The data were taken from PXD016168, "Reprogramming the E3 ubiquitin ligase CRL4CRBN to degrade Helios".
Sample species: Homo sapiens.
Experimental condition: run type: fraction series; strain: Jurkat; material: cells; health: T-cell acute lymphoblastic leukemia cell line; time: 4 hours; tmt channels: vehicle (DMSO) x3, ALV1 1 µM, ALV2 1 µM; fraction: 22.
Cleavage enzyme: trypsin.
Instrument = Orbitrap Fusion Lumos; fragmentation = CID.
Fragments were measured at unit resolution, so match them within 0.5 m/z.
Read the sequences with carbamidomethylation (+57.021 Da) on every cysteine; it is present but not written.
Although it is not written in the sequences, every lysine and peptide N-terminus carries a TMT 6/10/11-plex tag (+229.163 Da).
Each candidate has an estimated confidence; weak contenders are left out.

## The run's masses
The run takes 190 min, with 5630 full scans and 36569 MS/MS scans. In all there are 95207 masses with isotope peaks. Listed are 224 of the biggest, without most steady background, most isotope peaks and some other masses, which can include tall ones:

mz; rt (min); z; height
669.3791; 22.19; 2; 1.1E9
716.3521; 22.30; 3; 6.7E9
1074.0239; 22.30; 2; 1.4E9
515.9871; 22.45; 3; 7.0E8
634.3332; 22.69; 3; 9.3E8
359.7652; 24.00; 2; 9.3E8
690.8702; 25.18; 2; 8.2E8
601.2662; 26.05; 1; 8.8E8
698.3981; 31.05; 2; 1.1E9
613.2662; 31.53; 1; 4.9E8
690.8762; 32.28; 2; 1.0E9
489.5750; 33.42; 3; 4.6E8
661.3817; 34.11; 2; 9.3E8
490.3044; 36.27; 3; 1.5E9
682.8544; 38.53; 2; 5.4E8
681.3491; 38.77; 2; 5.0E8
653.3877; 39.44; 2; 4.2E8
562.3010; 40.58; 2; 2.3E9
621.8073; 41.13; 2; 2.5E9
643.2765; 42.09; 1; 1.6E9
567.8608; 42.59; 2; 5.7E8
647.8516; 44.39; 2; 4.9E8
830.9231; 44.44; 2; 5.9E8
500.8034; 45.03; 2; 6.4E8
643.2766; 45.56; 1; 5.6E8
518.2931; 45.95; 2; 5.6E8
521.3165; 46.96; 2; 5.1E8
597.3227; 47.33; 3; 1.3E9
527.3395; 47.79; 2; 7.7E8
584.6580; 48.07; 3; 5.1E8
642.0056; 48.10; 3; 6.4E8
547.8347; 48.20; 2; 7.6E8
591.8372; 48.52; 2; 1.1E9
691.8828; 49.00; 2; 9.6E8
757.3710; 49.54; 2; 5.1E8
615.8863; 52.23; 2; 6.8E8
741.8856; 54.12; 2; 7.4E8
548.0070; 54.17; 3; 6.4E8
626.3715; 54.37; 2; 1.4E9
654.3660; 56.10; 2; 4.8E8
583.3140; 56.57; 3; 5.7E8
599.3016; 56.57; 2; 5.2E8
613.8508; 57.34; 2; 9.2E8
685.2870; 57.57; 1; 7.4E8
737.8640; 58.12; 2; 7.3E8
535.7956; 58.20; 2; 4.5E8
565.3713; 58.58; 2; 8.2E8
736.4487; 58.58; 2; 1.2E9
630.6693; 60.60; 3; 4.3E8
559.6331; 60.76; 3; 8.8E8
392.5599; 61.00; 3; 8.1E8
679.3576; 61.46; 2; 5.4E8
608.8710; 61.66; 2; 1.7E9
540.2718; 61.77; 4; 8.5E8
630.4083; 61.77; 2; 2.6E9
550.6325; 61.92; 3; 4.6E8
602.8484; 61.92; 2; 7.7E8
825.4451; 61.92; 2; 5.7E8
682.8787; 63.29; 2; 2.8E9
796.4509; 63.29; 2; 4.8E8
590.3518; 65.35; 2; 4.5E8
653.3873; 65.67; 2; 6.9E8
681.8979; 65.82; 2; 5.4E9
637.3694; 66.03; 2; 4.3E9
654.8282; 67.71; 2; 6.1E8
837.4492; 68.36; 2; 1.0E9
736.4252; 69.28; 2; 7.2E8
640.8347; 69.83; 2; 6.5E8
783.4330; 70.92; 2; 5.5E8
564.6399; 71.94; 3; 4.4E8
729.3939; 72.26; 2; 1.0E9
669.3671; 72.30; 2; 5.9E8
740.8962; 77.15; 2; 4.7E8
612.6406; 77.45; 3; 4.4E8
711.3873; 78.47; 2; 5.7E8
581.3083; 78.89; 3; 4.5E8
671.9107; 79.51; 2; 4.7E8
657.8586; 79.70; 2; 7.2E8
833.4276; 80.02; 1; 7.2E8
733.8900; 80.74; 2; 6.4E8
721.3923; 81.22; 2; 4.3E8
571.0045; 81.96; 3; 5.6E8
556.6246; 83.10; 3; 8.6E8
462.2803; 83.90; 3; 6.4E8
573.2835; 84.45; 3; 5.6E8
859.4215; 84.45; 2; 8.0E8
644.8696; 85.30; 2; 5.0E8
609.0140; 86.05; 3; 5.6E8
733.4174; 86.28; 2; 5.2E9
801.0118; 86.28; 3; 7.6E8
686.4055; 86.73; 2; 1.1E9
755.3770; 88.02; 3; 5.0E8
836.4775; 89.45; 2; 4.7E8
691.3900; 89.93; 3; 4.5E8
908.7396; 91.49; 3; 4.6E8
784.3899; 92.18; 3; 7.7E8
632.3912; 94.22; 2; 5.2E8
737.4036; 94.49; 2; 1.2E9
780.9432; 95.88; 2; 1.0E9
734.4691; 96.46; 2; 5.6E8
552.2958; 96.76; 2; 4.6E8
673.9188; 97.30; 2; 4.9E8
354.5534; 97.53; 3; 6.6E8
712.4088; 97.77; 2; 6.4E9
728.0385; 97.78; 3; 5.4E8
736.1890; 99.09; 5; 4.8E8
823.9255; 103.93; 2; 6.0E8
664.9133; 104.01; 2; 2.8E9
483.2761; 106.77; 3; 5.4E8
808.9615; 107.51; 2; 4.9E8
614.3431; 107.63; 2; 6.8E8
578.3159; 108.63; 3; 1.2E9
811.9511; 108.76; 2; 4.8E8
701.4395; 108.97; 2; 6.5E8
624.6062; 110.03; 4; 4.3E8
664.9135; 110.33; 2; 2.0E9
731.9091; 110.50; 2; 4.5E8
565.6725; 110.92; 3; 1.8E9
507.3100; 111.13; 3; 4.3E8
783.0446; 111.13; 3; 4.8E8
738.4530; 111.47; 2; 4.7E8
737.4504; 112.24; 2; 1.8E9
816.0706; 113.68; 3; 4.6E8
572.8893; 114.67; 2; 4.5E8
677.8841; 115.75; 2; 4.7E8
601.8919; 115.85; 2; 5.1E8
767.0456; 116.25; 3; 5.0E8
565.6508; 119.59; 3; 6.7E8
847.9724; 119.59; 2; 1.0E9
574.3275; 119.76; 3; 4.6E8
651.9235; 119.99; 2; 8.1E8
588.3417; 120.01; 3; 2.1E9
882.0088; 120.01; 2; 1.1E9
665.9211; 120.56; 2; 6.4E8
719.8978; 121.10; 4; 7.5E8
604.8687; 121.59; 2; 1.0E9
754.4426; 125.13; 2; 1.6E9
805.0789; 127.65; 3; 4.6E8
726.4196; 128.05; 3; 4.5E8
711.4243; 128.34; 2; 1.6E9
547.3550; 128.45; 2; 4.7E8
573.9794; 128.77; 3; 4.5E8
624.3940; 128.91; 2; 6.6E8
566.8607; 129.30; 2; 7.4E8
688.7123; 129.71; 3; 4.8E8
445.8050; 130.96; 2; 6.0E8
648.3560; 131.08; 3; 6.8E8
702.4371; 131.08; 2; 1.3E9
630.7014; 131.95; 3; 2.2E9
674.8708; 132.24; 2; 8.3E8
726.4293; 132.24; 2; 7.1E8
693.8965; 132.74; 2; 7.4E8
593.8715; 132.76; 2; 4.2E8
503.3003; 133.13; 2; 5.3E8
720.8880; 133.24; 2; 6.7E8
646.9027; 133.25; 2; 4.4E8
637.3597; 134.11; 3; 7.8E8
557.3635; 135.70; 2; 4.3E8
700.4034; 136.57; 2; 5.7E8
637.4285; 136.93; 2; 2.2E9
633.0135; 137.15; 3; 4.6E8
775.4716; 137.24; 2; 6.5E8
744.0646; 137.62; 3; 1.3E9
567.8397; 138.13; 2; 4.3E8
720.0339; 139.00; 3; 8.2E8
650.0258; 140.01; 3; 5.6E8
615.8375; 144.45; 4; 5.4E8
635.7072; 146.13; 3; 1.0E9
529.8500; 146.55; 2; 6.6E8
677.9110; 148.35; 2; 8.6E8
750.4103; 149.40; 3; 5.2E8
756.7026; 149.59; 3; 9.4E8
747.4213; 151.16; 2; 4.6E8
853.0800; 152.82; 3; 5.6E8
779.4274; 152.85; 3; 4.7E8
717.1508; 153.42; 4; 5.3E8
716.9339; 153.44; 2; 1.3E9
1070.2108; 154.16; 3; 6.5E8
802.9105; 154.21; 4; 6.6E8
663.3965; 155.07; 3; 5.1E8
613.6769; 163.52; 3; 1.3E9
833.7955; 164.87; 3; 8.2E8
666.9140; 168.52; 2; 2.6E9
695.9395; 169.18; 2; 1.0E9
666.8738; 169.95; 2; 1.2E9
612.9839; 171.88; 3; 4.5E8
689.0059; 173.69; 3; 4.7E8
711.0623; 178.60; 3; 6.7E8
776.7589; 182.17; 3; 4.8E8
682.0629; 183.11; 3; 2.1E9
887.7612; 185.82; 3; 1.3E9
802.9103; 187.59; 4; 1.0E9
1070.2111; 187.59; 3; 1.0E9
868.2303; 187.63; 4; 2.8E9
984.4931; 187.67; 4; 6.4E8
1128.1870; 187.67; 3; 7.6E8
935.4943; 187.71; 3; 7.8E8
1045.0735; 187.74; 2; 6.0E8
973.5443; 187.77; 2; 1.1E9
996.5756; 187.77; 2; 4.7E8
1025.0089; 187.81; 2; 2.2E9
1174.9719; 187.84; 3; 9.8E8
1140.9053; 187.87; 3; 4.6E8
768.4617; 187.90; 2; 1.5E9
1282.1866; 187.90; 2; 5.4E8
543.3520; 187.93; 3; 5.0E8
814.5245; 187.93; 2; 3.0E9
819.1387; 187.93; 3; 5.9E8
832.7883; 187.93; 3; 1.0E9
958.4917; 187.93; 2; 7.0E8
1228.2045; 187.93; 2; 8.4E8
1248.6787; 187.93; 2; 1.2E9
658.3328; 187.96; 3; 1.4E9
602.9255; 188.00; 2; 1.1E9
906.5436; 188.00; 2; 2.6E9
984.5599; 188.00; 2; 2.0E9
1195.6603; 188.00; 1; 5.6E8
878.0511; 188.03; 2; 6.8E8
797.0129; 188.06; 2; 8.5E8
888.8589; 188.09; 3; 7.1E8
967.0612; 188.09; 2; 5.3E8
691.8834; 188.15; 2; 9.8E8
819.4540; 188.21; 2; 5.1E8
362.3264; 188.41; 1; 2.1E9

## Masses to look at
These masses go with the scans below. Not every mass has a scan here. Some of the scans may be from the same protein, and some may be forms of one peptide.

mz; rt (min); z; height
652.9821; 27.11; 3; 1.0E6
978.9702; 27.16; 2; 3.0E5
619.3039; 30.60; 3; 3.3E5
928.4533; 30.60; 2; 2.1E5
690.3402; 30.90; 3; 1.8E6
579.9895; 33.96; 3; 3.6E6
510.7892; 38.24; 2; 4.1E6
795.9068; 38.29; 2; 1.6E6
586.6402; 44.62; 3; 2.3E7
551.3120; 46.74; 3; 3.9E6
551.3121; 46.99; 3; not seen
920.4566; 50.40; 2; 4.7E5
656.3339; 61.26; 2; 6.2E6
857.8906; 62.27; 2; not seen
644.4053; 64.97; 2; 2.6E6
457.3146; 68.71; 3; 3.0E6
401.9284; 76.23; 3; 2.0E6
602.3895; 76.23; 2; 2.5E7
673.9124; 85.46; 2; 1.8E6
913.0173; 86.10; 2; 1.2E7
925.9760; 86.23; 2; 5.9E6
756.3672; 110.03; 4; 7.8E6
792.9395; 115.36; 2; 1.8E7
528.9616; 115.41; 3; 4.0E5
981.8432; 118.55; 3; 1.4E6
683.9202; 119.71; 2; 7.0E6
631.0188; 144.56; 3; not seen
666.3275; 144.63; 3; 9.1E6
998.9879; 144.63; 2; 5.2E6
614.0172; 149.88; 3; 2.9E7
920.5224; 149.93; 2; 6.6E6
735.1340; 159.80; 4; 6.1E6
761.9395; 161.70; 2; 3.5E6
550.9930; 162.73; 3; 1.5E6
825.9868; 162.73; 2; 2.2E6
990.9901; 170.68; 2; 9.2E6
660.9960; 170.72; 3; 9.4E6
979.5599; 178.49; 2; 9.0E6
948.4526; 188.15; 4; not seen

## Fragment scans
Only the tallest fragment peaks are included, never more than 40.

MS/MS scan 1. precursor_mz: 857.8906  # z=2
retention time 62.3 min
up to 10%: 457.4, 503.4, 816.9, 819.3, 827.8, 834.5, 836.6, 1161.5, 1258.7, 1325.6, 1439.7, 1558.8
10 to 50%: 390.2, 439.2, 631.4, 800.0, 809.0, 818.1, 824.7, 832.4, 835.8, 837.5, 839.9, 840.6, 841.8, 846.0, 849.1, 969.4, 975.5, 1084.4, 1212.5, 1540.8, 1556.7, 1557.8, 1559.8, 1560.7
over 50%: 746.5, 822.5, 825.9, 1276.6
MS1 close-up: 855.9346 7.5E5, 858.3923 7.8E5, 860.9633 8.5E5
Assigned peaks:
| m/z | ion |
|---|---|
| 390.2 | b(1) |
| 439.2 | y(3) |
| 503.4 | b(2) |
| 631.4 | b(3) |
| 746.5 | b(4) |
| 837.5 | y(6)-NH3 |
| 849.1 | precursor-H2O²⁺ |
| 969.4 | y(7) |
| 975.5 | b(6) |
| 1084.4 | y(8) |
| 1161.5 | b(7) |
| 1212.5 | y(9) |
| 1276.6 | b(8) |
| 1325.6 | y(10) |
| 1439.7 | b(9) |
| 1540.8 | b(10) |
Match: CLQDN[+0.9840]NWDYTR (moderate, 65%); or CLQDNN[+0.9840]WDYTR (very weak, 30%)

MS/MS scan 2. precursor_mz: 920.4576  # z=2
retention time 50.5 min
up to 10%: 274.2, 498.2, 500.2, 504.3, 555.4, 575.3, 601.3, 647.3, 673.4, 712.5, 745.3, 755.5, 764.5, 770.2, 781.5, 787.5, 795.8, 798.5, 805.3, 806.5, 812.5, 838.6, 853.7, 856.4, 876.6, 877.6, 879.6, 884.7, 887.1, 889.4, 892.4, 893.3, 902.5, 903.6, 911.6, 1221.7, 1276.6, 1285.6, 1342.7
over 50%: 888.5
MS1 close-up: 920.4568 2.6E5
Assigned peaks:
| m/z | ion |
|---|---|
| 555.4 | b(5) |
| 1276.6 | b(12) |
| 1285.6 | y(12) |
Match: GGPGGPPGPLMEQM[+15.9949]GGR (moderate, 80%); or GGPGGPPGPLM[+15.9949]EQMGGR (very weak, 10%)

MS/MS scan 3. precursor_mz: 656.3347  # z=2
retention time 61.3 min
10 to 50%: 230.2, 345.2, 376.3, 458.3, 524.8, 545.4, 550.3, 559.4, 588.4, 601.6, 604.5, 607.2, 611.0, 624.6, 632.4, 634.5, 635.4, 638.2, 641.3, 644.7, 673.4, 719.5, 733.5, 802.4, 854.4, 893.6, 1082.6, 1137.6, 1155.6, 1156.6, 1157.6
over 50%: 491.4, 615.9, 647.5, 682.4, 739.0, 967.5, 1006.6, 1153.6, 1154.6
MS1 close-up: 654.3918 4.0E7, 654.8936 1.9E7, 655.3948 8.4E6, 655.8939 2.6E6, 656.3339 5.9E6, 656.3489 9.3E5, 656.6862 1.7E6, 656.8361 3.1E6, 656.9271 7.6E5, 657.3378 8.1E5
Assigned peaks:
| m/z | ion |
|---|---|
| 345.2 | b(1) |
| 458.3 | b(2) |
| 545.4 | b(3) |
| 647.5 | precursor-H2O²⁺ |
| 733.5 | b(5) |
| 854.4 | y(7) |
| 893.6 | b(6) |
| 967.5 | y(8) |
| 1006.6 | b(7) |
| 1137.6 | b(8) |
Match: DLSTSCLMR (very strong, 99%)

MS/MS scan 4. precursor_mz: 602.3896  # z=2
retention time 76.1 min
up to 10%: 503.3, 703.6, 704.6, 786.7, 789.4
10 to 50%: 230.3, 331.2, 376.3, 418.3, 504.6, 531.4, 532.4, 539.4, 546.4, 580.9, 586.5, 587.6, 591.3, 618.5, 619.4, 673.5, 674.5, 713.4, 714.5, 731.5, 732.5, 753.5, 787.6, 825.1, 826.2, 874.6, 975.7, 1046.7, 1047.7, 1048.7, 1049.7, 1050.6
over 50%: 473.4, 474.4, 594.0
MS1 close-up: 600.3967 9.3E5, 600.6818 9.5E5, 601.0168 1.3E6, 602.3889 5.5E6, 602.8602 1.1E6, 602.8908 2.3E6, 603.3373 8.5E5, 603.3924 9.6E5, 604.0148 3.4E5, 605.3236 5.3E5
Assigned peaks:
| m/z | ion |
|---|---|
| 331.2 | b(1) |
| 376.3 | y(1) |
| 418.3 | b(2) |
| 473.4 | y(2) |
| 503.3 | a(3) |
| 531.4 | b(3) |
| 586.5 | y(3) |
| 618.5 | b(4) |
| 673.5 | y(4) |
| 713.4 | b(5)-H2O |
| 731.5 | b(5) |
| 786.7 | y(5) |
Match: TSISIPK (strong, 90%)

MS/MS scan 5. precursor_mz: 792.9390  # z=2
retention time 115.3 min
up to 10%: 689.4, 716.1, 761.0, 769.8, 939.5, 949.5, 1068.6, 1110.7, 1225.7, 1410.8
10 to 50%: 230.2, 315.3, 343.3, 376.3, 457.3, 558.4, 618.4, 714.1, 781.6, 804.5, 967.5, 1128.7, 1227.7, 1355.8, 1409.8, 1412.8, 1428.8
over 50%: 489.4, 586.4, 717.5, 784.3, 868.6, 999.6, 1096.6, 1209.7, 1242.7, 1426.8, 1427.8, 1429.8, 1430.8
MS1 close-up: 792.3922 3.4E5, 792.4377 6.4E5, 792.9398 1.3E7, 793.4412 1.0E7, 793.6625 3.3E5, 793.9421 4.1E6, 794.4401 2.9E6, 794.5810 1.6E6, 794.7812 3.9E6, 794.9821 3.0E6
Assigned peaks:
| m/z | ion |
|---|---|
| 315.3 | a(1) |
| 343.3 | b(1) |
| 376.3 | y(1) |
| 457.3 | b(2) |
| 489.4 | y(2) |
| 558.4 | a(3) |
| 586.4 | b(3) |
| 618.4 | y(3) |
| 689.4 | a(4) |
| 717.5 | b(4) |
| 781.6 | y(4) |
| 784.3 | precursor-H2O²⁺ |
| 804.5 | b(5) |
| 868.6 | y(5) |
| 939.5 | a(6) |
| 949.5 | b(6)-H2O |
| 967.5 | b(6) |
| 999.6 | y(6) |
| 1068.6 | a(7) |
| 1096.6 | b(7) |
| 1110.7 | y(7)-H2O |
| 1128.7 | y(7) |
| 1209.7 | b(8) |
| 1225.7 | y(8)-NH3 |
| 1242.7 | y(8) |
Match: LNEMSYELK (very strong, 99%)

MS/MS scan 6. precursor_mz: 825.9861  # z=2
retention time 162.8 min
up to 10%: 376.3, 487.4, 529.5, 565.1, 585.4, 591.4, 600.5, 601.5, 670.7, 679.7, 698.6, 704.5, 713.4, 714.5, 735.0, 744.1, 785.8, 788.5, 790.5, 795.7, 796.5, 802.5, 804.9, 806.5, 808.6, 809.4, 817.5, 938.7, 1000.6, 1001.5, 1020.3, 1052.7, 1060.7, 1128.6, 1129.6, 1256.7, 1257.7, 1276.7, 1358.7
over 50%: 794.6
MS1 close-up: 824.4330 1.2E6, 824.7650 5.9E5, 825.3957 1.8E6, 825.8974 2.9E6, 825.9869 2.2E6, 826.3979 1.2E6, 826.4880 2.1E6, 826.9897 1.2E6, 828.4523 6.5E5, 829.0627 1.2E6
Assigned peaks:
| m/z | ion |
|---|---|
| 376.3 | y(1) |
| 591.4 | y(3) |
| 600.5 | b(3) |
| 704.5 | y(4) |
| 713.4 | b(4) |
| 714.5 | b(4)+i |
| 1257.7 | b(9)-H2O |
Match: AWLLSM[+15.9949]IQSK (strong, 90%)

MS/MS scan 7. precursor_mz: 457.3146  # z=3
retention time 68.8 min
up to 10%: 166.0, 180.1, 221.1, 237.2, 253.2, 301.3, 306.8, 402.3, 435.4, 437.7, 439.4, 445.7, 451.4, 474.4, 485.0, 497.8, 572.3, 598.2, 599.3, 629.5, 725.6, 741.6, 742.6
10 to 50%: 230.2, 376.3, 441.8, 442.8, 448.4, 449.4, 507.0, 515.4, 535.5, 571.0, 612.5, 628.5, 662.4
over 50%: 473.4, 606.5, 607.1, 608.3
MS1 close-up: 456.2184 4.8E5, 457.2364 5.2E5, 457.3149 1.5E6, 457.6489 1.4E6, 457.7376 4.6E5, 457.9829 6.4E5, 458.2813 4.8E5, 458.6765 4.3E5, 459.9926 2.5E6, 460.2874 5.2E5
Assigned peaks:
| m/z | ion |
|---|---|
| 237.2 | y(2)²⁺ |
| 301.3 | b(1) |
| 376.3 | y(1) |
| 402.3 | b(2) |
| 449.4 | b(6)²⁺ |
| 473.4 | y(2) |
| 474.4 | y(2)+i |
| 485.0 | y(6)²⁺ |
| 497.8 | b(7)²⁺ |
| 515.4 | b(3) |
| 535.5 | y(7)²⁺ |
| 612.5 | y(3)-NH3 |
| 628.5 | b(4) |
| 725.6 | y(4)-NH3 |
| 741.6 | b(5) |
Match: ATLIIRPK (very strong, 99%)

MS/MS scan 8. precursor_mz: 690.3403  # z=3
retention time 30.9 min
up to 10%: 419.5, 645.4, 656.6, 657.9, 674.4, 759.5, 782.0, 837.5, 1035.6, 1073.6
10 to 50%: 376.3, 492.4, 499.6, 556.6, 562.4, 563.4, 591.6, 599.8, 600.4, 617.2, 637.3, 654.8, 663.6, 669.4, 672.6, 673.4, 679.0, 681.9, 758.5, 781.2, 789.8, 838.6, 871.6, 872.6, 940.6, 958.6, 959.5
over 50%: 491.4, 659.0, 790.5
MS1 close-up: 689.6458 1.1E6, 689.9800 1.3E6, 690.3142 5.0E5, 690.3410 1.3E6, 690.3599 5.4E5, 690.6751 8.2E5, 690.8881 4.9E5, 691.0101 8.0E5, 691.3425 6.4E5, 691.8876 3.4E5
Assigned peaks:
| m/z | ion |
|---|---|
| 376.3 | y(1) |
| 419.5 | y(5)²⁺ |
| 491.4 | y(2) |
| 492.4 | y(2)+i |
| 556.6 | y(7)²⁺ |
| 562.4 | y(3) |
| 563.4 | y(3)+i |
| 599.8 | y(8)²⁺ |
| 617.2 | b(9)²⁺ |
| 656.6 | y(9)²⁺ |
| 669.4 | b(4)-H2O |
| 758.5 | b(5) |
| 759.5 | b(5)+i |
| 789.8 | b(12)²⁺ |
| 837.5 | y(5) |
| 838.6 | b(13)-H2O²⁺ |
| 871.6 | b(6) |
| 940.6 | b(7)-H2O |
| 958.6 | b(7) |
Match: QAEEALSNCM[+15.9949]QADK (very strong, 99%)

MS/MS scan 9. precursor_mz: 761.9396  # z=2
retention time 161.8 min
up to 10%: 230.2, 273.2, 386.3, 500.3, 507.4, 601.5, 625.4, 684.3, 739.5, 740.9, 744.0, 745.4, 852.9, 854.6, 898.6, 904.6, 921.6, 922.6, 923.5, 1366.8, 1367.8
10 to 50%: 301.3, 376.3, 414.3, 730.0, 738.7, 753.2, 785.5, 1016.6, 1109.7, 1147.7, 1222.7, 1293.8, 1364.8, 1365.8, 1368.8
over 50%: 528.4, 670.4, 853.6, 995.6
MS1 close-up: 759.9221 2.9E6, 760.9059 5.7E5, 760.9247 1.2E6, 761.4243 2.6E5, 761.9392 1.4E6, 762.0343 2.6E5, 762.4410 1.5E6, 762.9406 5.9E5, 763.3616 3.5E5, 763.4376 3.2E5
Assigned peaks:
| m/z | ion |
|---|---|
| 273.2 | a(1) |
| 301.3 | b(1) |
| 376.3 | y(1) |
| 386.3 | a(2) |
| 414.3 | b(2) |
| 500.3 | a(3) |
| 507.4 | y(2) |
| 528.4 | b(3) |
| 625.4 | b(4) |
| 670.4 | y(3) |
| 738.7 | b(5) |
| 739.5 | b(5)+i |
| 753.2 | precursor-H2O²⁺ |
| 785.5 | y(4) |
| 853.6 | b(6) |
| 854.6 | b(6)+i |
| 898.6 | y(5) |
| 995.6 | y(6) |
| 1016.6 | b(7) |
| 1109.7 | y(7) |
| 1147.7 | b(8) |
| 1222.7 | y(8) |
Match: ALNPLDYMK (very strong, 99%)

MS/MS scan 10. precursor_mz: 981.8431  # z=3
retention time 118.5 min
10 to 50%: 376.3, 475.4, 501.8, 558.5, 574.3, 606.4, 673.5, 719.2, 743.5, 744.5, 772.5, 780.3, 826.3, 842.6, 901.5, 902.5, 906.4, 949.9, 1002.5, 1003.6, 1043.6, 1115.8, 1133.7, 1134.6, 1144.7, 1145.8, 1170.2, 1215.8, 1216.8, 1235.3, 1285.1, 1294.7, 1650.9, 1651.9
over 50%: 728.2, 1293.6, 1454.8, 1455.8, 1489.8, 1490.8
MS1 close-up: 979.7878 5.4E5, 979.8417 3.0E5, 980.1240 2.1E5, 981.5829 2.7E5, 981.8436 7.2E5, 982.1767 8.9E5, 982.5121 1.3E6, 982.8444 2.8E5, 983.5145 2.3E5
Assigned peaks:
| m/z | ion |
|---|---|
| 376.3 | y(1) |
| 475.4 | y(2) |
| 501.8 | b(7)²⁺ |
| 574.3 | b(3) |
| 606.4 | y(3) |
| 673.5 | b(4) |
| 728.2 | y(12)²⁺ |
| 743.5 | y(4) |
| 772.5 | b(5) |
| 826.3 | y(14)²⁺ |
| 842.6 | y(5) |
| 901.5 | b(6) |
| 902.5 | b(6)+i |
| 906.4 | y(15)²⁺ |
| 1002.5 | b(7) |
| 1003.6 | b(7)+i |
| 1043.6 | y(7) |
| 1133.7 | b(8) |
| 1134.6 | b(8)+i |
| 1144.7 | y(8) |
| 1145.8 | y(8)+i |
| 1215.8 | y(9) |
| 1216.8 | y(9)+i |
| 1235.3 | b(21)²⁺ |
| 1285.1 | b(22)²⁺ |
| 1293.6 | b(9) |
| 1294.7 | b(9)+i |
| 1454.8 | y(12) |
| 1455.8 | y(12)+i |
| 1489.8 | b(11) |
| 1490.8 | b(11)+i |
| 1650.9 | y(14) |
| 1651.9 | y(14)+i |
Match: SQEVVETMCPVPAAATSNVHMVK (very strong, 99%)

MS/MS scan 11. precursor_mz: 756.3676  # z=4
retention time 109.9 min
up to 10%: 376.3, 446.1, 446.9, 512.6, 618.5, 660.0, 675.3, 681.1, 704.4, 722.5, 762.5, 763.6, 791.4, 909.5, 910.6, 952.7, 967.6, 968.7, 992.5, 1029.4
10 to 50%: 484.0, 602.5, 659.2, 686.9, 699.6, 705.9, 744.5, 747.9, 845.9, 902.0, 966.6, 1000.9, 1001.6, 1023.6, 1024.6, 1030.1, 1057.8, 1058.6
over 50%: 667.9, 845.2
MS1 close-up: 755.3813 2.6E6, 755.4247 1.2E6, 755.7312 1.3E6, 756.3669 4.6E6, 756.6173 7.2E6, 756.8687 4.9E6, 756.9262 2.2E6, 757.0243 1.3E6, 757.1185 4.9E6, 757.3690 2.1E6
Assigned peaks:
| m/z | ion |
|---|---|
| 484.0 | b(7)²⁺ |
| 618.5 | b(3) |
| 675.3 | b(4) |
| 744.5 | b(5)-H2O |
| 762.5 | b(5) |
| 763.6 | y(12)²⁺ |
| 845.2 | y(13)²⁺ or y(22)³⁺ |
| 909.5 | b(6) |
| 966.6 | b(7) |
| 967.6 | b(7)+i |
| 1000.9 | y(16)²⁺ |
| 1023.6 | b(8) |
| 1024.6 | b(8)+i |
| 1029.4 | y(17)²⁺ |
| 1057.8 | y(18)²⁺ |
Match: IFQGSFGGPTLYENPHYQSPNM[+15.9949]HR (strong, 90%)

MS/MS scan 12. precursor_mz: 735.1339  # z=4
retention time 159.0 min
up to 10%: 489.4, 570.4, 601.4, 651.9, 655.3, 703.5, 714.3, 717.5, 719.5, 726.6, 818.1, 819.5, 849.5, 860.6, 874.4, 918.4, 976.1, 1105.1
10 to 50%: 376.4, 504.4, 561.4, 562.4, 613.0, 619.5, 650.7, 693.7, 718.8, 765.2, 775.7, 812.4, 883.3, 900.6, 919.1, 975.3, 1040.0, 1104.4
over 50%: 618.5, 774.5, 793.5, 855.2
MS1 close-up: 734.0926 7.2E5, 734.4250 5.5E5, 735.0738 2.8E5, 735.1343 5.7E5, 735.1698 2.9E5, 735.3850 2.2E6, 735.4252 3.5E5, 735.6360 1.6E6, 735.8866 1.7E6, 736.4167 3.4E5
Assigned peaks:
| m/z | ion |
|---|---|
| 376.4 | y(1) |
| 489.4 | b(7)²⁺ |
| 504.4 | y(2) |
| 561.4 | y(3) |
| 562.4 | y(3)+i |
| 601.4 | y(4)-NH3 |
| 613.0 | b(15)³⁺ |
| 618.5 | y(4) |
| 650.7 | b(16)³⁺ |
| 693.7 | b(17)³⁺ |
| 718.8 | b(11)²⁺ |
| 774.5 | b(19)³⁺ |
| 793.5 | b(20)³⁺ |
| 812.4 | b(21)³⁺ |
| 855.2 | b(22)³⁺ |
| 860.6 | y(6) |
| 883.3 | b(14)²⁺ |
| 918.4 | b(15)²⁺ |
| 975.3 | b(16)²⁺ |
| 1040.0 | b(17)²⁺ |
| 1104.4 | b(18)²⁺ |
Match: VHSHSAEMEAQLSQALEELGGQK (very strong, 99%)

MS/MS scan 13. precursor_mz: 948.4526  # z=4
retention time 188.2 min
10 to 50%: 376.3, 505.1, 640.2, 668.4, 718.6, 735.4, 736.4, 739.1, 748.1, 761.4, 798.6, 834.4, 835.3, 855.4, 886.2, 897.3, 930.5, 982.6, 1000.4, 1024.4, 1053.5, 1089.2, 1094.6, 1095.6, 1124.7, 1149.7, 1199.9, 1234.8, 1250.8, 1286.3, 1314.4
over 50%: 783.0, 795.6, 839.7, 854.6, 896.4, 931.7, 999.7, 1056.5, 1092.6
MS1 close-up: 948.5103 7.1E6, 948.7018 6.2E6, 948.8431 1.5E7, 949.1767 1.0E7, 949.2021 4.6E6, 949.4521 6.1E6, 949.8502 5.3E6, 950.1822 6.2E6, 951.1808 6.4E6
Assigned peaks:
| m/z | ion |
|---|---|
| 640.2 | b(10)²⁺ |
| 735.4 | y(6) |
| 736.4 | y(6)+i |
| 748.1 | b(12)²⁺ |
| 761.4 | b(5) |
| 834.4 | y(7) |
| 886.2 | b(14)²⁺ |
| 931.7 | b(7) |
| 999.7 | b(16)²⁺ |
| 1056.5 | b(17)²⁺ |
| 1092.6 | y(9) |
| 1094.6 | b(8) |
| 1199.9 | y(20)²⁺ |
| 1250.8 | a(10) |
Match: SDSEIIGYALDTLYNIISNEEEEEVEENSTR (strong, 90%)

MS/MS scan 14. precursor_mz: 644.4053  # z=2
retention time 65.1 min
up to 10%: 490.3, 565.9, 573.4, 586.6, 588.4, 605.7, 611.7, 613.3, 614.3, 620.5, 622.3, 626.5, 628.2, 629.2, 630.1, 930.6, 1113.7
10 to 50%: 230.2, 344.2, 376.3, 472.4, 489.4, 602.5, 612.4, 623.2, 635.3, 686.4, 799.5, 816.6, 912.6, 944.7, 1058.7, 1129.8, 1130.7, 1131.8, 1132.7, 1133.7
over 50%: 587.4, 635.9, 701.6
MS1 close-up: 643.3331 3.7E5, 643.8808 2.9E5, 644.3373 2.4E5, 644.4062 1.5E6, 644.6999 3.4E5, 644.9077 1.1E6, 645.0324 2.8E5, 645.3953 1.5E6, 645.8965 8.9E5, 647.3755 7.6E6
Assigned peaks:
| m/z | ion |
|---|---|
| 344.2 | b(1) |
| 376.3 | y(1) |
| 472.4 | b(2) |
| 489.4 | y(2) |
| 490.3 | y(2)+i |
| 587.4 | b(3) |
| 588.4 | b(3)+i |
| 602.5 | y(3) |
| 635.3 | precursor-H2O²⁺ |
| 686.4 | b(4) |
| 701.6 | y(4) |
| 799.5 | b(5) |
| 816.6 | y(5) |
| 912.6 | b(6) |
| 944.7 | y(6) |
Match: NQDVLLK (very strong, 99%)

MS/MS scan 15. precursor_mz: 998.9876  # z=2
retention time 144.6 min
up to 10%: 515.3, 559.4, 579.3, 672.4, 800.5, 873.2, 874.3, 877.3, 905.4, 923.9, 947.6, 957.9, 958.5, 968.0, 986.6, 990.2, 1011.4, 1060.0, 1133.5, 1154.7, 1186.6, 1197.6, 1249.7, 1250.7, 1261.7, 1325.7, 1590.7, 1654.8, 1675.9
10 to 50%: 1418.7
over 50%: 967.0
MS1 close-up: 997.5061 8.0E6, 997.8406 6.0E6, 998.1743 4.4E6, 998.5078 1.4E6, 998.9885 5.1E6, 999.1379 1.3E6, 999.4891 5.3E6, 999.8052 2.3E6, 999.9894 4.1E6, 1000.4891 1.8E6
Assigned peaks:
| m/z | ion |
|---|---|
| 559.4 | b(3) |
| 579.3 | y(4) |
| 672.4 | b(4) |
| 800.5 | b(5) |
| 958.5 | a(6) |
| 986.6 | b(6) |
| 990.2 | precursor-H2O²⁺ |
| 1154.7 | b(8)-H2O |
| 1418.7 | b(10) |
| 1675.9 | b(12) |
Match: ISELQWSVMDQEM[+15.9949]R (very strong, 99%)

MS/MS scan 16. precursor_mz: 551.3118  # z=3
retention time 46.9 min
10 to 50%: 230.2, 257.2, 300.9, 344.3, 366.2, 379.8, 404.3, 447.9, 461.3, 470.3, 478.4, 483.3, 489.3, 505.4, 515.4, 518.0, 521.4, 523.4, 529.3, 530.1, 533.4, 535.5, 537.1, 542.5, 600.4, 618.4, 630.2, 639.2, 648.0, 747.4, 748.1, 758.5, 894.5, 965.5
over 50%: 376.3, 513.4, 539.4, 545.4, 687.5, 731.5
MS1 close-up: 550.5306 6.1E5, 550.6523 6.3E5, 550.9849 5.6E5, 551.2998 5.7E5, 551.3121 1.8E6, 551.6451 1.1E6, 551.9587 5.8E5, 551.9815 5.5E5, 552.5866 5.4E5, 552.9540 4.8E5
Assigned peaks:
| m/z | ion |
|---|---|
| 257.2 | y(2)²⁺ |
| 300.9 | y(3)²⁺ |
| 344.3 | y(4)²⁺ |
| 366.2 | b(4)²⁺ |
| 376.3 | y(1) |
| 379.8 | y(5)²⁺ |
| 447.9 | b(5)²⁺ |
| 461.3 | y(6)²⁺ |
| 483.3 | b(6)²⁺ |
| 513.4 | y(2) |
| 518.0 | y(7)²⁺ or b(7)-H2O²⁺ |
| 545.4 | precursor-H2O³⁺ |
| 600.4 | y(3) |
| 618.4 | b(3) |
| 630.2 | y(9)²⁺ or b(9)-H2O²⁺ |
| 639.2 | b(9)²⁺ |
| 687.5 | y(4) |
| 731.5 | b(4) |
| 758.5 | y(5) |
| 894.5 | b(5) |
| 965.5 | b(6) |
Match: YPQIYASSHK (very strong, 99%)

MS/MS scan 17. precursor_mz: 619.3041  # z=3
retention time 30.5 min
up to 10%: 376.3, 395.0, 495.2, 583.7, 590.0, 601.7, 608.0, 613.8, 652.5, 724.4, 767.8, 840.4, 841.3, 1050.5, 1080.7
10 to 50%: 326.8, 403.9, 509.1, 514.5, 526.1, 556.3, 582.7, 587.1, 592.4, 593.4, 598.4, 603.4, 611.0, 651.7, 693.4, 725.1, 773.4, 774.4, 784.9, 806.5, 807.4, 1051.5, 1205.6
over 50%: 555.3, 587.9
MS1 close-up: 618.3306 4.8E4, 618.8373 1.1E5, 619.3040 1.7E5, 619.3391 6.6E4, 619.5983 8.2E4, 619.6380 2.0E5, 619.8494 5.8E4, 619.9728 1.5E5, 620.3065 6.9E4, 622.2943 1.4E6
Assigned peaks:
| m/z | ion |
|---|---|
| 326.8 | b(6)²⁺ |
| 395.0 | b(8)-H2O²⁺ |
| 403.9 | b(8)²⁺ |
| 509.1 | b(10)²⁺ |
| 526.1 | y(9)²⁺ |
| 555.3 | b(5) |
| 556.3 | b(5)+i |
| 582.7 | b(11)²⁺ |
| 651.7 | y(12)²⁺ |
| 693.4 | y(6) |
| 806.5 | b(8) |
| 840.4 | y(7) |
| 1050.5 | y(9) |
Match: GGPGGPPGPLM[+15.9949]EQM[+15.9949]GGR (strong, 90%)

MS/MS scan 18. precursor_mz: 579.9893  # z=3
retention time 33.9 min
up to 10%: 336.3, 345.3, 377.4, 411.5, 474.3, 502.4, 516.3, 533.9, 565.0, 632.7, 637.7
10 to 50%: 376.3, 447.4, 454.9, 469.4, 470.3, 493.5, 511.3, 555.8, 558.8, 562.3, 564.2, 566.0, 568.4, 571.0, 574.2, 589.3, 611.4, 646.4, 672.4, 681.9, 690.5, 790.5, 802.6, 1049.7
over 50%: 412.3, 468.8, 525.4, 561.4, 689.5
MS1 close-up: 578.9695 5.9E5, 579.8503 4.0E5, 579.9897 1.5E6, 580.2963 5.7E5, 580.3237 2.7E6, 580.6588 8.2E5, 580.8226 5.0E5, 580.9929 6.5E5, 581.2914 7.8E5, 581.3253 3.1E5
Assigned peaks:
| m/z | ion |
|---|---|
| 345.3 | y(4)²⁺ |
| 376.3 | y(1) |
| 377.4 | y(1)+i |
| 412.3 | b(5)²⁺ |
| 447.4 | y(2) |
| 468.8 | b(6)²⁺ |
| 474.3 | b(2) |
| 525.4 | b(7)²⁺ |
| 561.4 | y(3) |
| 562.3 | y(3)+i |
| 564.2 | y(8)²⁺ |
| 574.2 | precursor-H2O³⁺ |
| 589.3 | b(8)²⁺ |
| 611.4 | b(3) |
| 646.4 | b(9)²⁺ |
| 672.4 | y(4)-NH3 |
| 681.9 | b(10)²⁺ |
| 689.5 | y(4) |
| 802.6 | y(5) |
| 1049.7 | b(7) |
Match: EDHPDLIQNAK (very strong, 99%)

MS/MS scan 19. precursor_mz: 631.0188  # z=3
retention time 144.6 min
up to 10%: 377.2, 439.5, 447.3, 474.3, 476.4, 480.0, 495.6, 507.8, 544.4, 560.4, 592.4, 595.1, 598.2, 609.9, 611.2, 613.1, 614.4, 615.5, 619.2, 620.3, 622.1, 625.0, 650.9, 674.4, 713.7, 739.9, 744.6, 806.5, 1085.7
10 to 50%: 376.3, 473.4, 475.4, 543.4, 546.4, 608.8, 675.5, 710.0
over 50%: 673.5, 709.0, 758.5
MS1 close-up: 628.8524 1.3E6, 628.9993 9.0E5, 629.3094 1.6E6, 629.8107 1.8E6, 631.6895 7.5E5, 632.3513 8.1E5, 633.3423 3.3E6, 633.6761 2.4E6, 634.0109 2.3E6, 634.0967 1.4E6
Assigned peaks:
| m/z | ion |
|---|---|
| 376.3 | y(1) |
| 377.2 | y(1)+i |
| 439.5 | y(6)²⁺ |
| 475.4 | y(2) |
| 476.4 | y(2)+i |
| 507.8 | b(6)²⁺ |
| 543.4 | b(7)²⁺ |
| 546.4 | y(3) |
| 592.4 | b(3)-NH3 |
| 608.8 | b(8)²⁺ |
| 673.5 | b(9)²⁺ |
| 675.5 | y(4) |
| 709.0 | b(10)²⁺ |
| 758.5 | b(11)²⁺ |
| 806.5 | y(5) |
| 1085.7 | b(7) |
Match: IHQ[+0.9840]IEYAMEAVK (strong, 95%)

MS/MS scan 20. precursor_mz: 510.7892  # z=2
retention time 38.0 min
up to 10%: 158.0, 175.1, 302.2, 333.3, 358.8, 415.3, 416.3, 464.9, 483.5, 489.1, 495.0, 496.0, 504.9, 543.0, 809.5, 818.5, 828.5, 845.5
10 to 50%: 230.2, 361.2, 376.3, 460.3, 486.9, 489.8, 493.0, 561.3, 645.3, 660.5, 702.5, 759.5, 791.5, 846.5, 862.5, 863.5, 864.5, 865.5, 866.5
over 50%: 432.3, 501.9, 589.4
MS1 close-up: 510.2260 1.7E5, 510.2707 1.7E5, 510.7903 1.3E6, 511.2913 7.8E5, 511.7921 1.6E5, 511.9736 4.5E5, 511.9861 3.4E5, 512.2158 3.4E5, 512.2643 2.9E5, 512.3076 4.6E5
Assigned peaks:
| m/z | ion |
|---|---|
| 175.1 | y(1) |
| 302.2 | y(3)-NH3 |
| 333.3 | a(1) |
| 361.2 | b(1) |
| 415.3 | y(4)-NH3 |
| 432.3 | y(4) |
| 460.3 | b(2) |
| 501.9 | precursor-H2O²⁺ |
| 561.3 | y(5) |
| 589.4 | b(3) |
| 660.5 | y(6) |
| 702.5 | b(4) |
| 759.5 | b(5) |
| 818.5 | a(6) |
| 828.5 | b(6)-H2O |
| 846.5 | b(6) |
Match: MVEIGSR (very strong, 99%)

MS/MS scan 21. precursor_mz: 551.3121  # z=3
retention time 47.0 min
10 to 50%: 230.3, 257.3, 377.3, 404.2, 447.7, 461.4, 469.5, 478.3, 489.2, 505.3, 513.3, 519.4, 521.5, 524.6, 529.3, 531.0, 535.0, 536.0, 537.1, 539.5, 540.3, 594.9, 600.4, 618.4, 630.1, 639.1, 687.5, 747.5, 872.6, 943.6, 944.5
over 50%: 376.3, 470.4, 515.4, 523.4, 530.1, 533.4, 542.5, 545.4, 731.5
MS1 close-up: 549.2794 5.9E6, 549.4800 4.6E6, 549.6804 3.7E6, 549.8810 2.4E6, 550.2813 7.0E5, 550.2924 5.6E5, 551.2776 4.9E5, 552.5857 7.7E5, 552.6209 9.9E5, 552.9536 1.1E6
The same precursor as scan 16 and at about the same time. Recurring here: scan 16's b(5)²⁺, b(9)²⁺, y(1), y(2), y(2)²⁺, y(3), y(4) and y(6)²⁺.
Assigned peaks:
| m/z | ion |
|---|---|
| 257.3 | y(2)²⁺ |
| 376.3 | y(1) |
| 377.3 | y(1)+i |
| 447.7 | b(5)²⁺ |
| 461.4 | y(6)²⁺ |
| 513.3 | y(2) |
| 545.4 | precursor-H2O³⁺ |
| 600.4 | y(3) |
| 618.4 | b(3) |
| 630.1 | b(9)-H2O²⁺ or y(9)²⁺ |
| 639.1 | b(9)²⁺ |
| 687.5 | y(4) |
| 731.5 | b(4) |
Match: YPQIYASSHK (very strong, 99%)

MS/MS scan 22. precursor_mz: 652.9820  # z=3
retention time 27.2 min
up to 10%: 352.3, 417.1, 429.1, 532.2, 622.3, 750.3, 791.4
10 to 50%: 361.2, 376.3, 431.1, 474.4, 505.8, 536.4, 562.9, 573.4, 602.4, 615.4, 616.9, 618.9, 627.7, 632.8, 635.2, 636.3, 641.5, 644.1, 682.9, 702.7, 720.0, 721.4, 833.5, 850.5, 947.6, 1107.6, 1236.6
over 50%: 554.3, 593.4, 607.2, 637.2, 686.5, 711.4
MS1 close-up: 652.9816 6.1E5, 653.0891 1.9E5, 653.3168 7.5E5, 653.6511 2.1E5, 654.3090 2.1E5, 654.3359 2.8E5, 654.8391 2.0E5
Assigned peaks:
| m/z | ion |
|---|---|
| 361.2 | y(4)²⁺ |
| 376.3 | y(1) |
| 417.1 | b(6)²⁺ |
| 474.4 | b(7)²⁺ |
| 505.8 | y(6)²⁺ |
| 536.4 | y(2) |
| 554.3 | b(8)²⁺ |
| 562.9 | y(7)²⁺ |
| 593.4 | y(3) |
| 615.4 | b(4) |
| 618.9 | b(9)²⁺ |
| 636.3 | y(8)²⁺ |
| 682.9 | b(10)²⁺ |
| 686.5 | b(5) |
| 711.4 | b(11)²⁺ |
| 721.4 | y(4) |
| 833.5 | b(6) |
| 850.5 | y(5) |
| 947.6 | b(7) |
| 1107.6 | b(8) |
| 1236.6 | b(9) |
Match: EQGAAFNCEQGCK (very strong, 99%)

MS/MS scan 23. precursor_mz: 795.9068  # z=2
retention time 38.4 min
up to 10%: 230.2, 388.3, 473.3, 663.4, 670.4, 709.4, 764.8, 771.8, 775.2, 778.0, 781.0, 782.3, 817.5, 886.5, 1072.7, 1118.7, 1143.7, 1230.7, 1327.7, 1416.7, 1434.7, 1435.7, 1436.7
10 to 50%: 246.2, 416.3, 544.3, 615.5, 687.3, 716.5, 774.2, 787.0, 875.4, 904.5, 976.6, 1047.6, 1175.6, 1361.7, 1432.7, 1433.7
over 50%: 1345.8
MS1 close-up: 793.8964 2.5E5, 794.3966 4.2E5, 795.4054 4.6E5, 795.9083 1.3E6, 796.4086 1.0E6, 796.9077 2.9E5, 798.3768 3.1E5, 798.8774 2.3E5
Assigned peaks:
| m/z | ion |
|---|---|
| 246.2 | y(2) |
| 388.3 | a(1) |
| 416.3 | b(1) |
| 473.3 | b(2) |
| 544.3 | b(3) |
| 615.5 | b(4) |
| 670.4 | y(7)-NH3 |
| 687.3 | y(7) |
| 716.5 | b(5) |
| 787.0 | precursor-H2O²⁺ |
| 817.5 | b(6) |
| 875.4 | y(9) |
| 886.5 | b(7)-H2O |
| 904.5 | b(7) |
| 976.6 | y(10) |
| 1047.6 | y(11) |
| 1072.7 | b(9) |
| 1118.7 | y(12) |
| 1143.7 | b(10) |
| 1175.6 | y(13) |
| 1230.7 | b(11) |
| 1327.7 | b(12)-H2O |
| 1345.8 | b(12) |
| 1416.7 | b(13) |
Match: WGAATTSPAASDAR (very strong, 99%)

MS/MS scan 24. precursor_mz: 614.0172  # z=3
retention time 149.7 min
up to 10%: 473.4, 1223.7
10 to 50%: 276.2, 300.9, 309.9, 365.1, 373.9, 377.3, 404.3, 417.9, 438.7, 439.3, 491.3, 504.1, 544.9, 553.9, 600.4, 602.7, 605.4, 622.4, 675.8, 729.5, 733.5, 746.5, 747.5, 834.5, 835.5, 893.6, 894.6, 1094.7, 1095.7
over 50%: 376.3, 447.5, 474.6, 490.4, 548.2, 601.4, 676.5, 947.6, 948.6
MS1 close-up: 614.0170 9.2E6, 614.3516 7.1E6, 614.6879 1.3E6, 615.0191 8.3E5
Assigned peaks:
| m/z | ion |
|---|---|
| 309.9 | y(3)²⁺ |
| 373.9 | y(4)²⁺ |
| 376.3 | y(1) |
| 377.3 | y(1)+i |
| 417.9 | b(6)²⁺ |
| 447.5 | y(5)²⁺ |
| 473.4 | y(2)-NH3 or b(2)-NH3 |
| 474.6 | b(7)²⁺ |
| 490.4 | y(2) or b(2) |
| 504.1 | y(6)²⁺ |
| 548.2 | b(8)²⁺ |
| 600.4 | y(3)-H2O |
| 601.4 | b(3)-H2O or y(3)-NH3 |
| 675.8 | y(10)²⁺ or b(10)²⁺ |
| 729.5 | y(4)-NH3 |
| 746.5 | y(4) |
| 834.5 | b(6) |
| 893.6 | y(5) |
| 947.6 | b(7) |
| 1094.7 | b(8) |
Match: LFESGAIFQQNK (very strong, 99%)

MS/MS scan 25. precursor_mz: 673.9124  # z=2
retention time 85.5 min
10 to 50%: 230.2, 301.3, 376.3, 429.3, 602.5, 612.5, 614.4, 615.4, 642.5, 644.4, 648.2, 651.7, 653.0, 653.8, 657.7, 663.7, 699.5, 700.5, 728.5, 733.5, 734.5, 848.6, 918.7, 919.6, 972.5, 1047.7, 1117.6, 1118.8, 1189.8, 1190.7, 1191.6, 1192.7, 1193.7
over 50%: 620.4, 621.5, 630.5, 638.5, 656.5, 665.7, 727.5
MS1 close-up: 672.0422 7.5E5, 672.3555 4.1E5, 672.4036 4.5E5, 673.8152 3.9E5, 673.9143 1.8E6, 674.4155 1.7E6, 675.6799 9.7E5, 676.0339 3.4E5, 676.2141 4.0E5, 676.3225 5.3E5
Assigned peaks:
| m/z | ion |
|---|---|
| 301.3 | b(1) |
| 376.3 | y(1) |
| 429.3 | b(2) |
| 602.5 | y(3)-H2O |
| 614.4 | b(4) |
| 620.4 | y(3) |
| 699.5 | a(5) |
| 727.5 | b(5) |
| 733.5 | y(4) |
| 918.7 | y(6) |
Match: AQANLPFK (very strong, 99%)

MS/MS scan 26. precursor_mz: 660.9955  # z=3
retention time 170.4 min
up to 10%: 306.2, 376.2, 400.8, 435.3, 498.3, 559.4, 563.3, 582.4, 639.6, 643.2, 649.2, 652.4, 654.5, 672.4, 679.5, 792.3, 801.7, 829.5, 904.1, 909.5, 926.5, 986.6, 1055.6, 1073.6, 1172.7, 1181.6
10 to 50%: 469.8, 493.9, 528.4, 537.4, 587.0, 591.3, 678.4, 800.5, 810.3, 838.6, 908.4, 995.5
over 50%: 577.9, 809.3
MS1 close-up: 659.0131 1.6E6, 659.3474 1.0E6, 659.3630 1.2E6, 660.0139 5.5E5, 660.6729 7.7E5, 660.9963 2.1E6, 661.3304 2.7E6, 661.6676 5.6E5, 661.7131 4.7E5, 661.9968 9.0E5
Compared with scan 15, this peptide measures about 16.00 Da lighter. Shared peaks include that scan's b(3), b(4), b(5) and b(6). Moved by the same mass: scan 15's y(4) to 563.3.
Assigned peaks:
| m/z | ion |
|---|---|
| 306.2 | y(2) |
| 435.3 | y(3) |
| 493.9 | b(6)²⁺ |
| 498.3 | y(8)²⁺ |
| 528.4 | b(7)-H2O²⁺ |
| 537.4 | b(7)²⁺ |
| 559.4 | b(3) |
| 563.3 | y(4) |
| 577.9 | b(8)-H2O²⁺ |
| 582.4 | y(9)-H2O²⁺ |
| 587.0 | b(8)²⁺ |
| 591.3 | y(9)²⁺ |
| 652.4 | b(9)²⁺ |
| 654.5 | b(4)-H2O |
| 672.4 | b(4) |
| 678.4 | y(5) |
| 679.5 | y(5)+i |
| 792.3 | y(6)-NH3 |
| 800.5 | b(5) |
| 801.7 | b(5)+i |
| 809.3 | y(6) |
| 810.3 | y(6)+i |
| 829.5 | b(12)-H2O²⁺ |
| 838.6 | b(12)²⁺ |
| 904.1 | b(13)²⁺ |
| 908.4 | y(7) |
| 909.5 | y(7)+i |
| 986.6 | b(6) |
| 995.5 | y(8) |
| 1055.6 | b(7)-H2O |
| 1073.6 | b(7) |
| 1172.7 | b(8) |
| 1181.6 | y(9) |
Match: ISELQWSVMDQEMR (very strong, 99%)

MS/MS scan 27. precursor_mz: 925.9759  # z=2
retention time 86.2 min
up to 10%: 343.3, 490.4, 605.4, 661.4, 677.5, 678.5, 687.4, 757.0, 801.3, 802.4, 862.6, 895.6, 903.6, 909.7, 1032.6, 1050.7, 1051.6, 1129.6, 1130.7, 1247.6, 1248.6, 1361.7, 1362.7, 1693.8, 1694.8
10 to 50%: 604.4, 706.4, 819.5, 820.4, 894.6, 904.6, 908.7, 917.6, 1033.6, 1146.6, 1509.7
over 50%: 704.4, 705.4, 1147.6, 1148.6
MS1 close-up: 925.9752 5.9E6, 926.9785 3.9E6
Assigned peaks:
| m/z | ion |
|---|---|
| 343.3 | b(1) |
| 490.4 | b(2) |
| 604.4 | b(3) |
| 677.5 | a(4) |
| 704.4 | y(7) |
| 801.3 | y(8)-H2O |
| 819.5 | y(8) |
| 903.6 | b(6) |
| 1032.6 | b(7) |
| 1130.7 | b(8)-NH3 |
| 1146.6 | y(11) |
| 1147.6 | b(8) |
| 1247.6 | y(12) |
| 1361.7 | y(13) |
Match: LFNTPTEN[+0.9840]GSLGQSR (very strong, 99%)

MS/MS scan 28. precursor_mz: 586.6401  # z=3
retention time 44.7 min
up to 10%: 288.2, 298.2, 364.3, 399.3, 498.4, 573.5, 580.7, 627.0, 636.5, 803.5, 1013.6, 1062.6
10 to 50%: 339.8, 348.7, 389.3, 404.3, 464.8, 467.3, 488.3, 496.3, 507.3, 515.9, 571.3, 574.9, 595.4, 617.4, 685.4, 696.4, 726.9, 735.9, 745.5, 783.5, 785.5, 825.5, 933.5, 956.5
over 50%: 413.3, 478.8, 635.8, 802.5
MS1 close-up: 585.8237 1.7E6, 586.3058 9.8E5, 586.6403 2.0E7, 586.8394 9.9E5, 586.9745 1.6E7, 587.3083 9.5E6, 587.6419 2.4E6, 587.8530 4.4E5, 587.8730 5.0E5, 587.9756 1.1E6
Assigned peaks:
| m/z | ion |
|---|---|
| 288.2 | y(2) |
| 298.2 | b(3)²⁺ |
| 348.7 | b(4)²⁺ |
| 364.3 | y(6)-H2O²⁺ |
| 389.3 | y(3) |
| 413.3 | b(5)²⁺ |
| 467.3 | y(8)²⁺ |
| 478.8 | b(6)²⁺ |
| 488.3 | y(4) |
| 496.3 | b(2) |
| 498.4 | b(7)-H2O²⁺ |
| 507.3 | b(7)²⁺ |
| 571.3 | b(8)²⁺ |
| 573.5 | y(10)-H2O²⁺ |
| 580.7 | precursor-H2O³⁺ |
| 595.4 | b(3) |
| 617.4 | y(5) |
| 627.0 | b(9)-H2O²⁺ |
| 635.8 | b(9)²⁺ |
| 685.4 | b(10)²⁺ |
| 696.4 | b(4) |
| 726.9 | b(11)-H2O²⁺ |
| 735.9 | b(11)²⁺ |
| 745.5 | y(6) |
| 783.5 | b(12)-H2O²⁺ |
| 785.5 | y(7)-NH3 |
| 802.5 | y(7) |
| 803.5 | y(7)+i |
| 825.5 | b(5) |
| 933.5 | y(8) |
| 956.5 | b(6) |
| 1013.6 | b(7) |
| 1062.6 | y(9) |
Match: HEVTEMGQEVTLR (very strong, 99%)

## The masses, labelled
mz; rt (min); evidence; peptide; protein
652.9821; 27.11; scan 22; EQGAAFNCEQGCK; FANCG
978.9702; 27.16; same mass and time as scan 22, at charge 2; EQGAAFNCEQGCK; FANCG
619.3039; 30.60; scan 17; GGPGGPPGPLM[+15.9949]EQM[+15.9949]GGR; EWSR1
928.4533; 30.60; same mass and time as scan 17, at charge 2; GGPGGPPGPLM[+15.9949]EQM[+15.9949]GGR; EWSR1
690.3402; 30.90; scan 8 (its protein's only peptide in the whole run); QAEEALSNCM[+15.9949]QADK; JAKMIP1 (rests on one peptide)
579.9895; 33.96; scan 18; EDHPDLIQNAK; UBTF
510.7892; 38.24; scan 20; MVEIGSR; UBTF
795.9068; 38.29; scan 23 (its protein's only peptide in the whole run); WGAATTSPAASDAR; PARG (rests on one peptide)
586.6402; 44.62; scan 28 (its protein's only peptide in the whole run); HEVTEMGQEVTLR; TRBV12-3 (or a close relative) (rests on one peptide)
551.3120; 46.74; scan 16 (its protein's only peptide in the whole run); YPQIYASSHK; ATAD2B (rests on one peptide)
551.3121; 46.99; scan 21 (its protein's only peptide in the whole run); YPQIYASSHK; ATAD2B (rests on one peptide)
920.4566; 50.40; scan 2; GGPGGPPGPLMEQM[+15.9949]GGR (site uncertain); EWSR1
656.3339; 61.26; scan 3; DLSTSCLMR; ZBED4
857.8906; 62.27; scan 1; CLQDN[+0.9840]NWDYTR (site uncertain); NXF1
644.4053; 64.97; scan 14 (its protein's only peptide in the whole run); NQDVLLK; CCDC15 (rests on one peptide)
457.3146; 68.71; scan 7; ATLIIRPK; PHF8
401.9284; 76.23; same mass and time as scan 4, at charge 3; TSISIPK; -
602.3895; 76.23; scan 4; TSISIPK; -
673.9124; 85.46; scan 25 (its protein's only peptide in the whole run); AQANLPFK; RINL (rests on one peptide)
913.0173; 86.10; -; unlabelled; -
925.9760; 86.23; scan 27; LFNTPTEN[+0.9840]GSLGQSR; ZBED4
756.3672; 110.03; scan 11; IFQGSFGGPTLYENPHYQSPNM[+15.9949]HR; BRIX1
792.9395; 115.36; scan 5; LNEMSYELK; PDE4DIP
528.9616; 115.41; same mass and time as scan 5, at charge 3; LNEMSYELK; PDE4DIP
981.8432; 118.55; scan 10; SQEVVETMCPVPAAATSNVHMVK; KANK2
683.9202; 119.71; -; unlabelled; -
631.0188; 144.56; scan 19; IHQ[+0.9840]IEYAMEAVK; PSMA1
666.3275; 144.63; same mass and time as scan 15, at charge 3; ISELQWSVMDQEM[+15.9949]R; MAD1L1
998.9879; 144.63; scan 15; ISELQWSVMDQEM[+15.9949]R; MAD1L1
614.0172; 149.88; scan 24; LFESGAIFQQNK; ZBED4
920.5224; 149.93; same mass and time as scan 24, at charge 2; LFESGAIFQQNK; ZBED4
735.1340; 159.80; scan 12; VHSHSAEMEAQLSQALEELGGQK; MAD1L1
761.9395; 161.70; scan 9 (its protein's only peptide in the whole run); ALNPLDYMK; SLC8B1 (rests on one peptide)
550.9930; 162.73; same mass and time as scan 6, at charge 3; AWLLSM[+15.9949]IQSK; NXF1
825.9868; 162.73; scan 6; AWLLSM[+15.9949]IQSK; NXF1
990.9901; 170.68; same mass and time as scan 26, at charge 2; ISELQWSVMDQEMR; MAD1L1
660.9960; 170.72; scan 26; ISELQWSVMDQEMR; MAD1L1
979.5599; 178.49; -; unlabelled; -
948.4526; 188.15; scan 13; SDSEIIGYALDTLYNIISNEEEEEVEENSTR; USO1

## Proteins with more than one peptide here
- Scans 1 and 6: 2 peptides of Nuclear RNA export factor 1 (NXF1, Q9UBU9). These scans cover residues 133-142 and 588-598 of its 619 residues.
- Scans 3, 24 and 27: 3 peptides of Zinc finger BED domain-containing protein 4 (ZBED4, O75132). These scans cover residues 151-159, 440-451 and 1134-1148 of its 1171 residues.
- Scans 12, 15 and 26: 2 peptides of Mitotic spindle assembly checkpoint protein MAD1 (MAD1L1, Q9Y6D9). These scans cover residues 166-179 and 445-467 of its 718 residues.
- Scans 18 and 20: 2 peptides of Nucleolar transcription factor 1 (UBTF, P17480). These scans cover residues 181-191 and 597-603 of its 764 residues.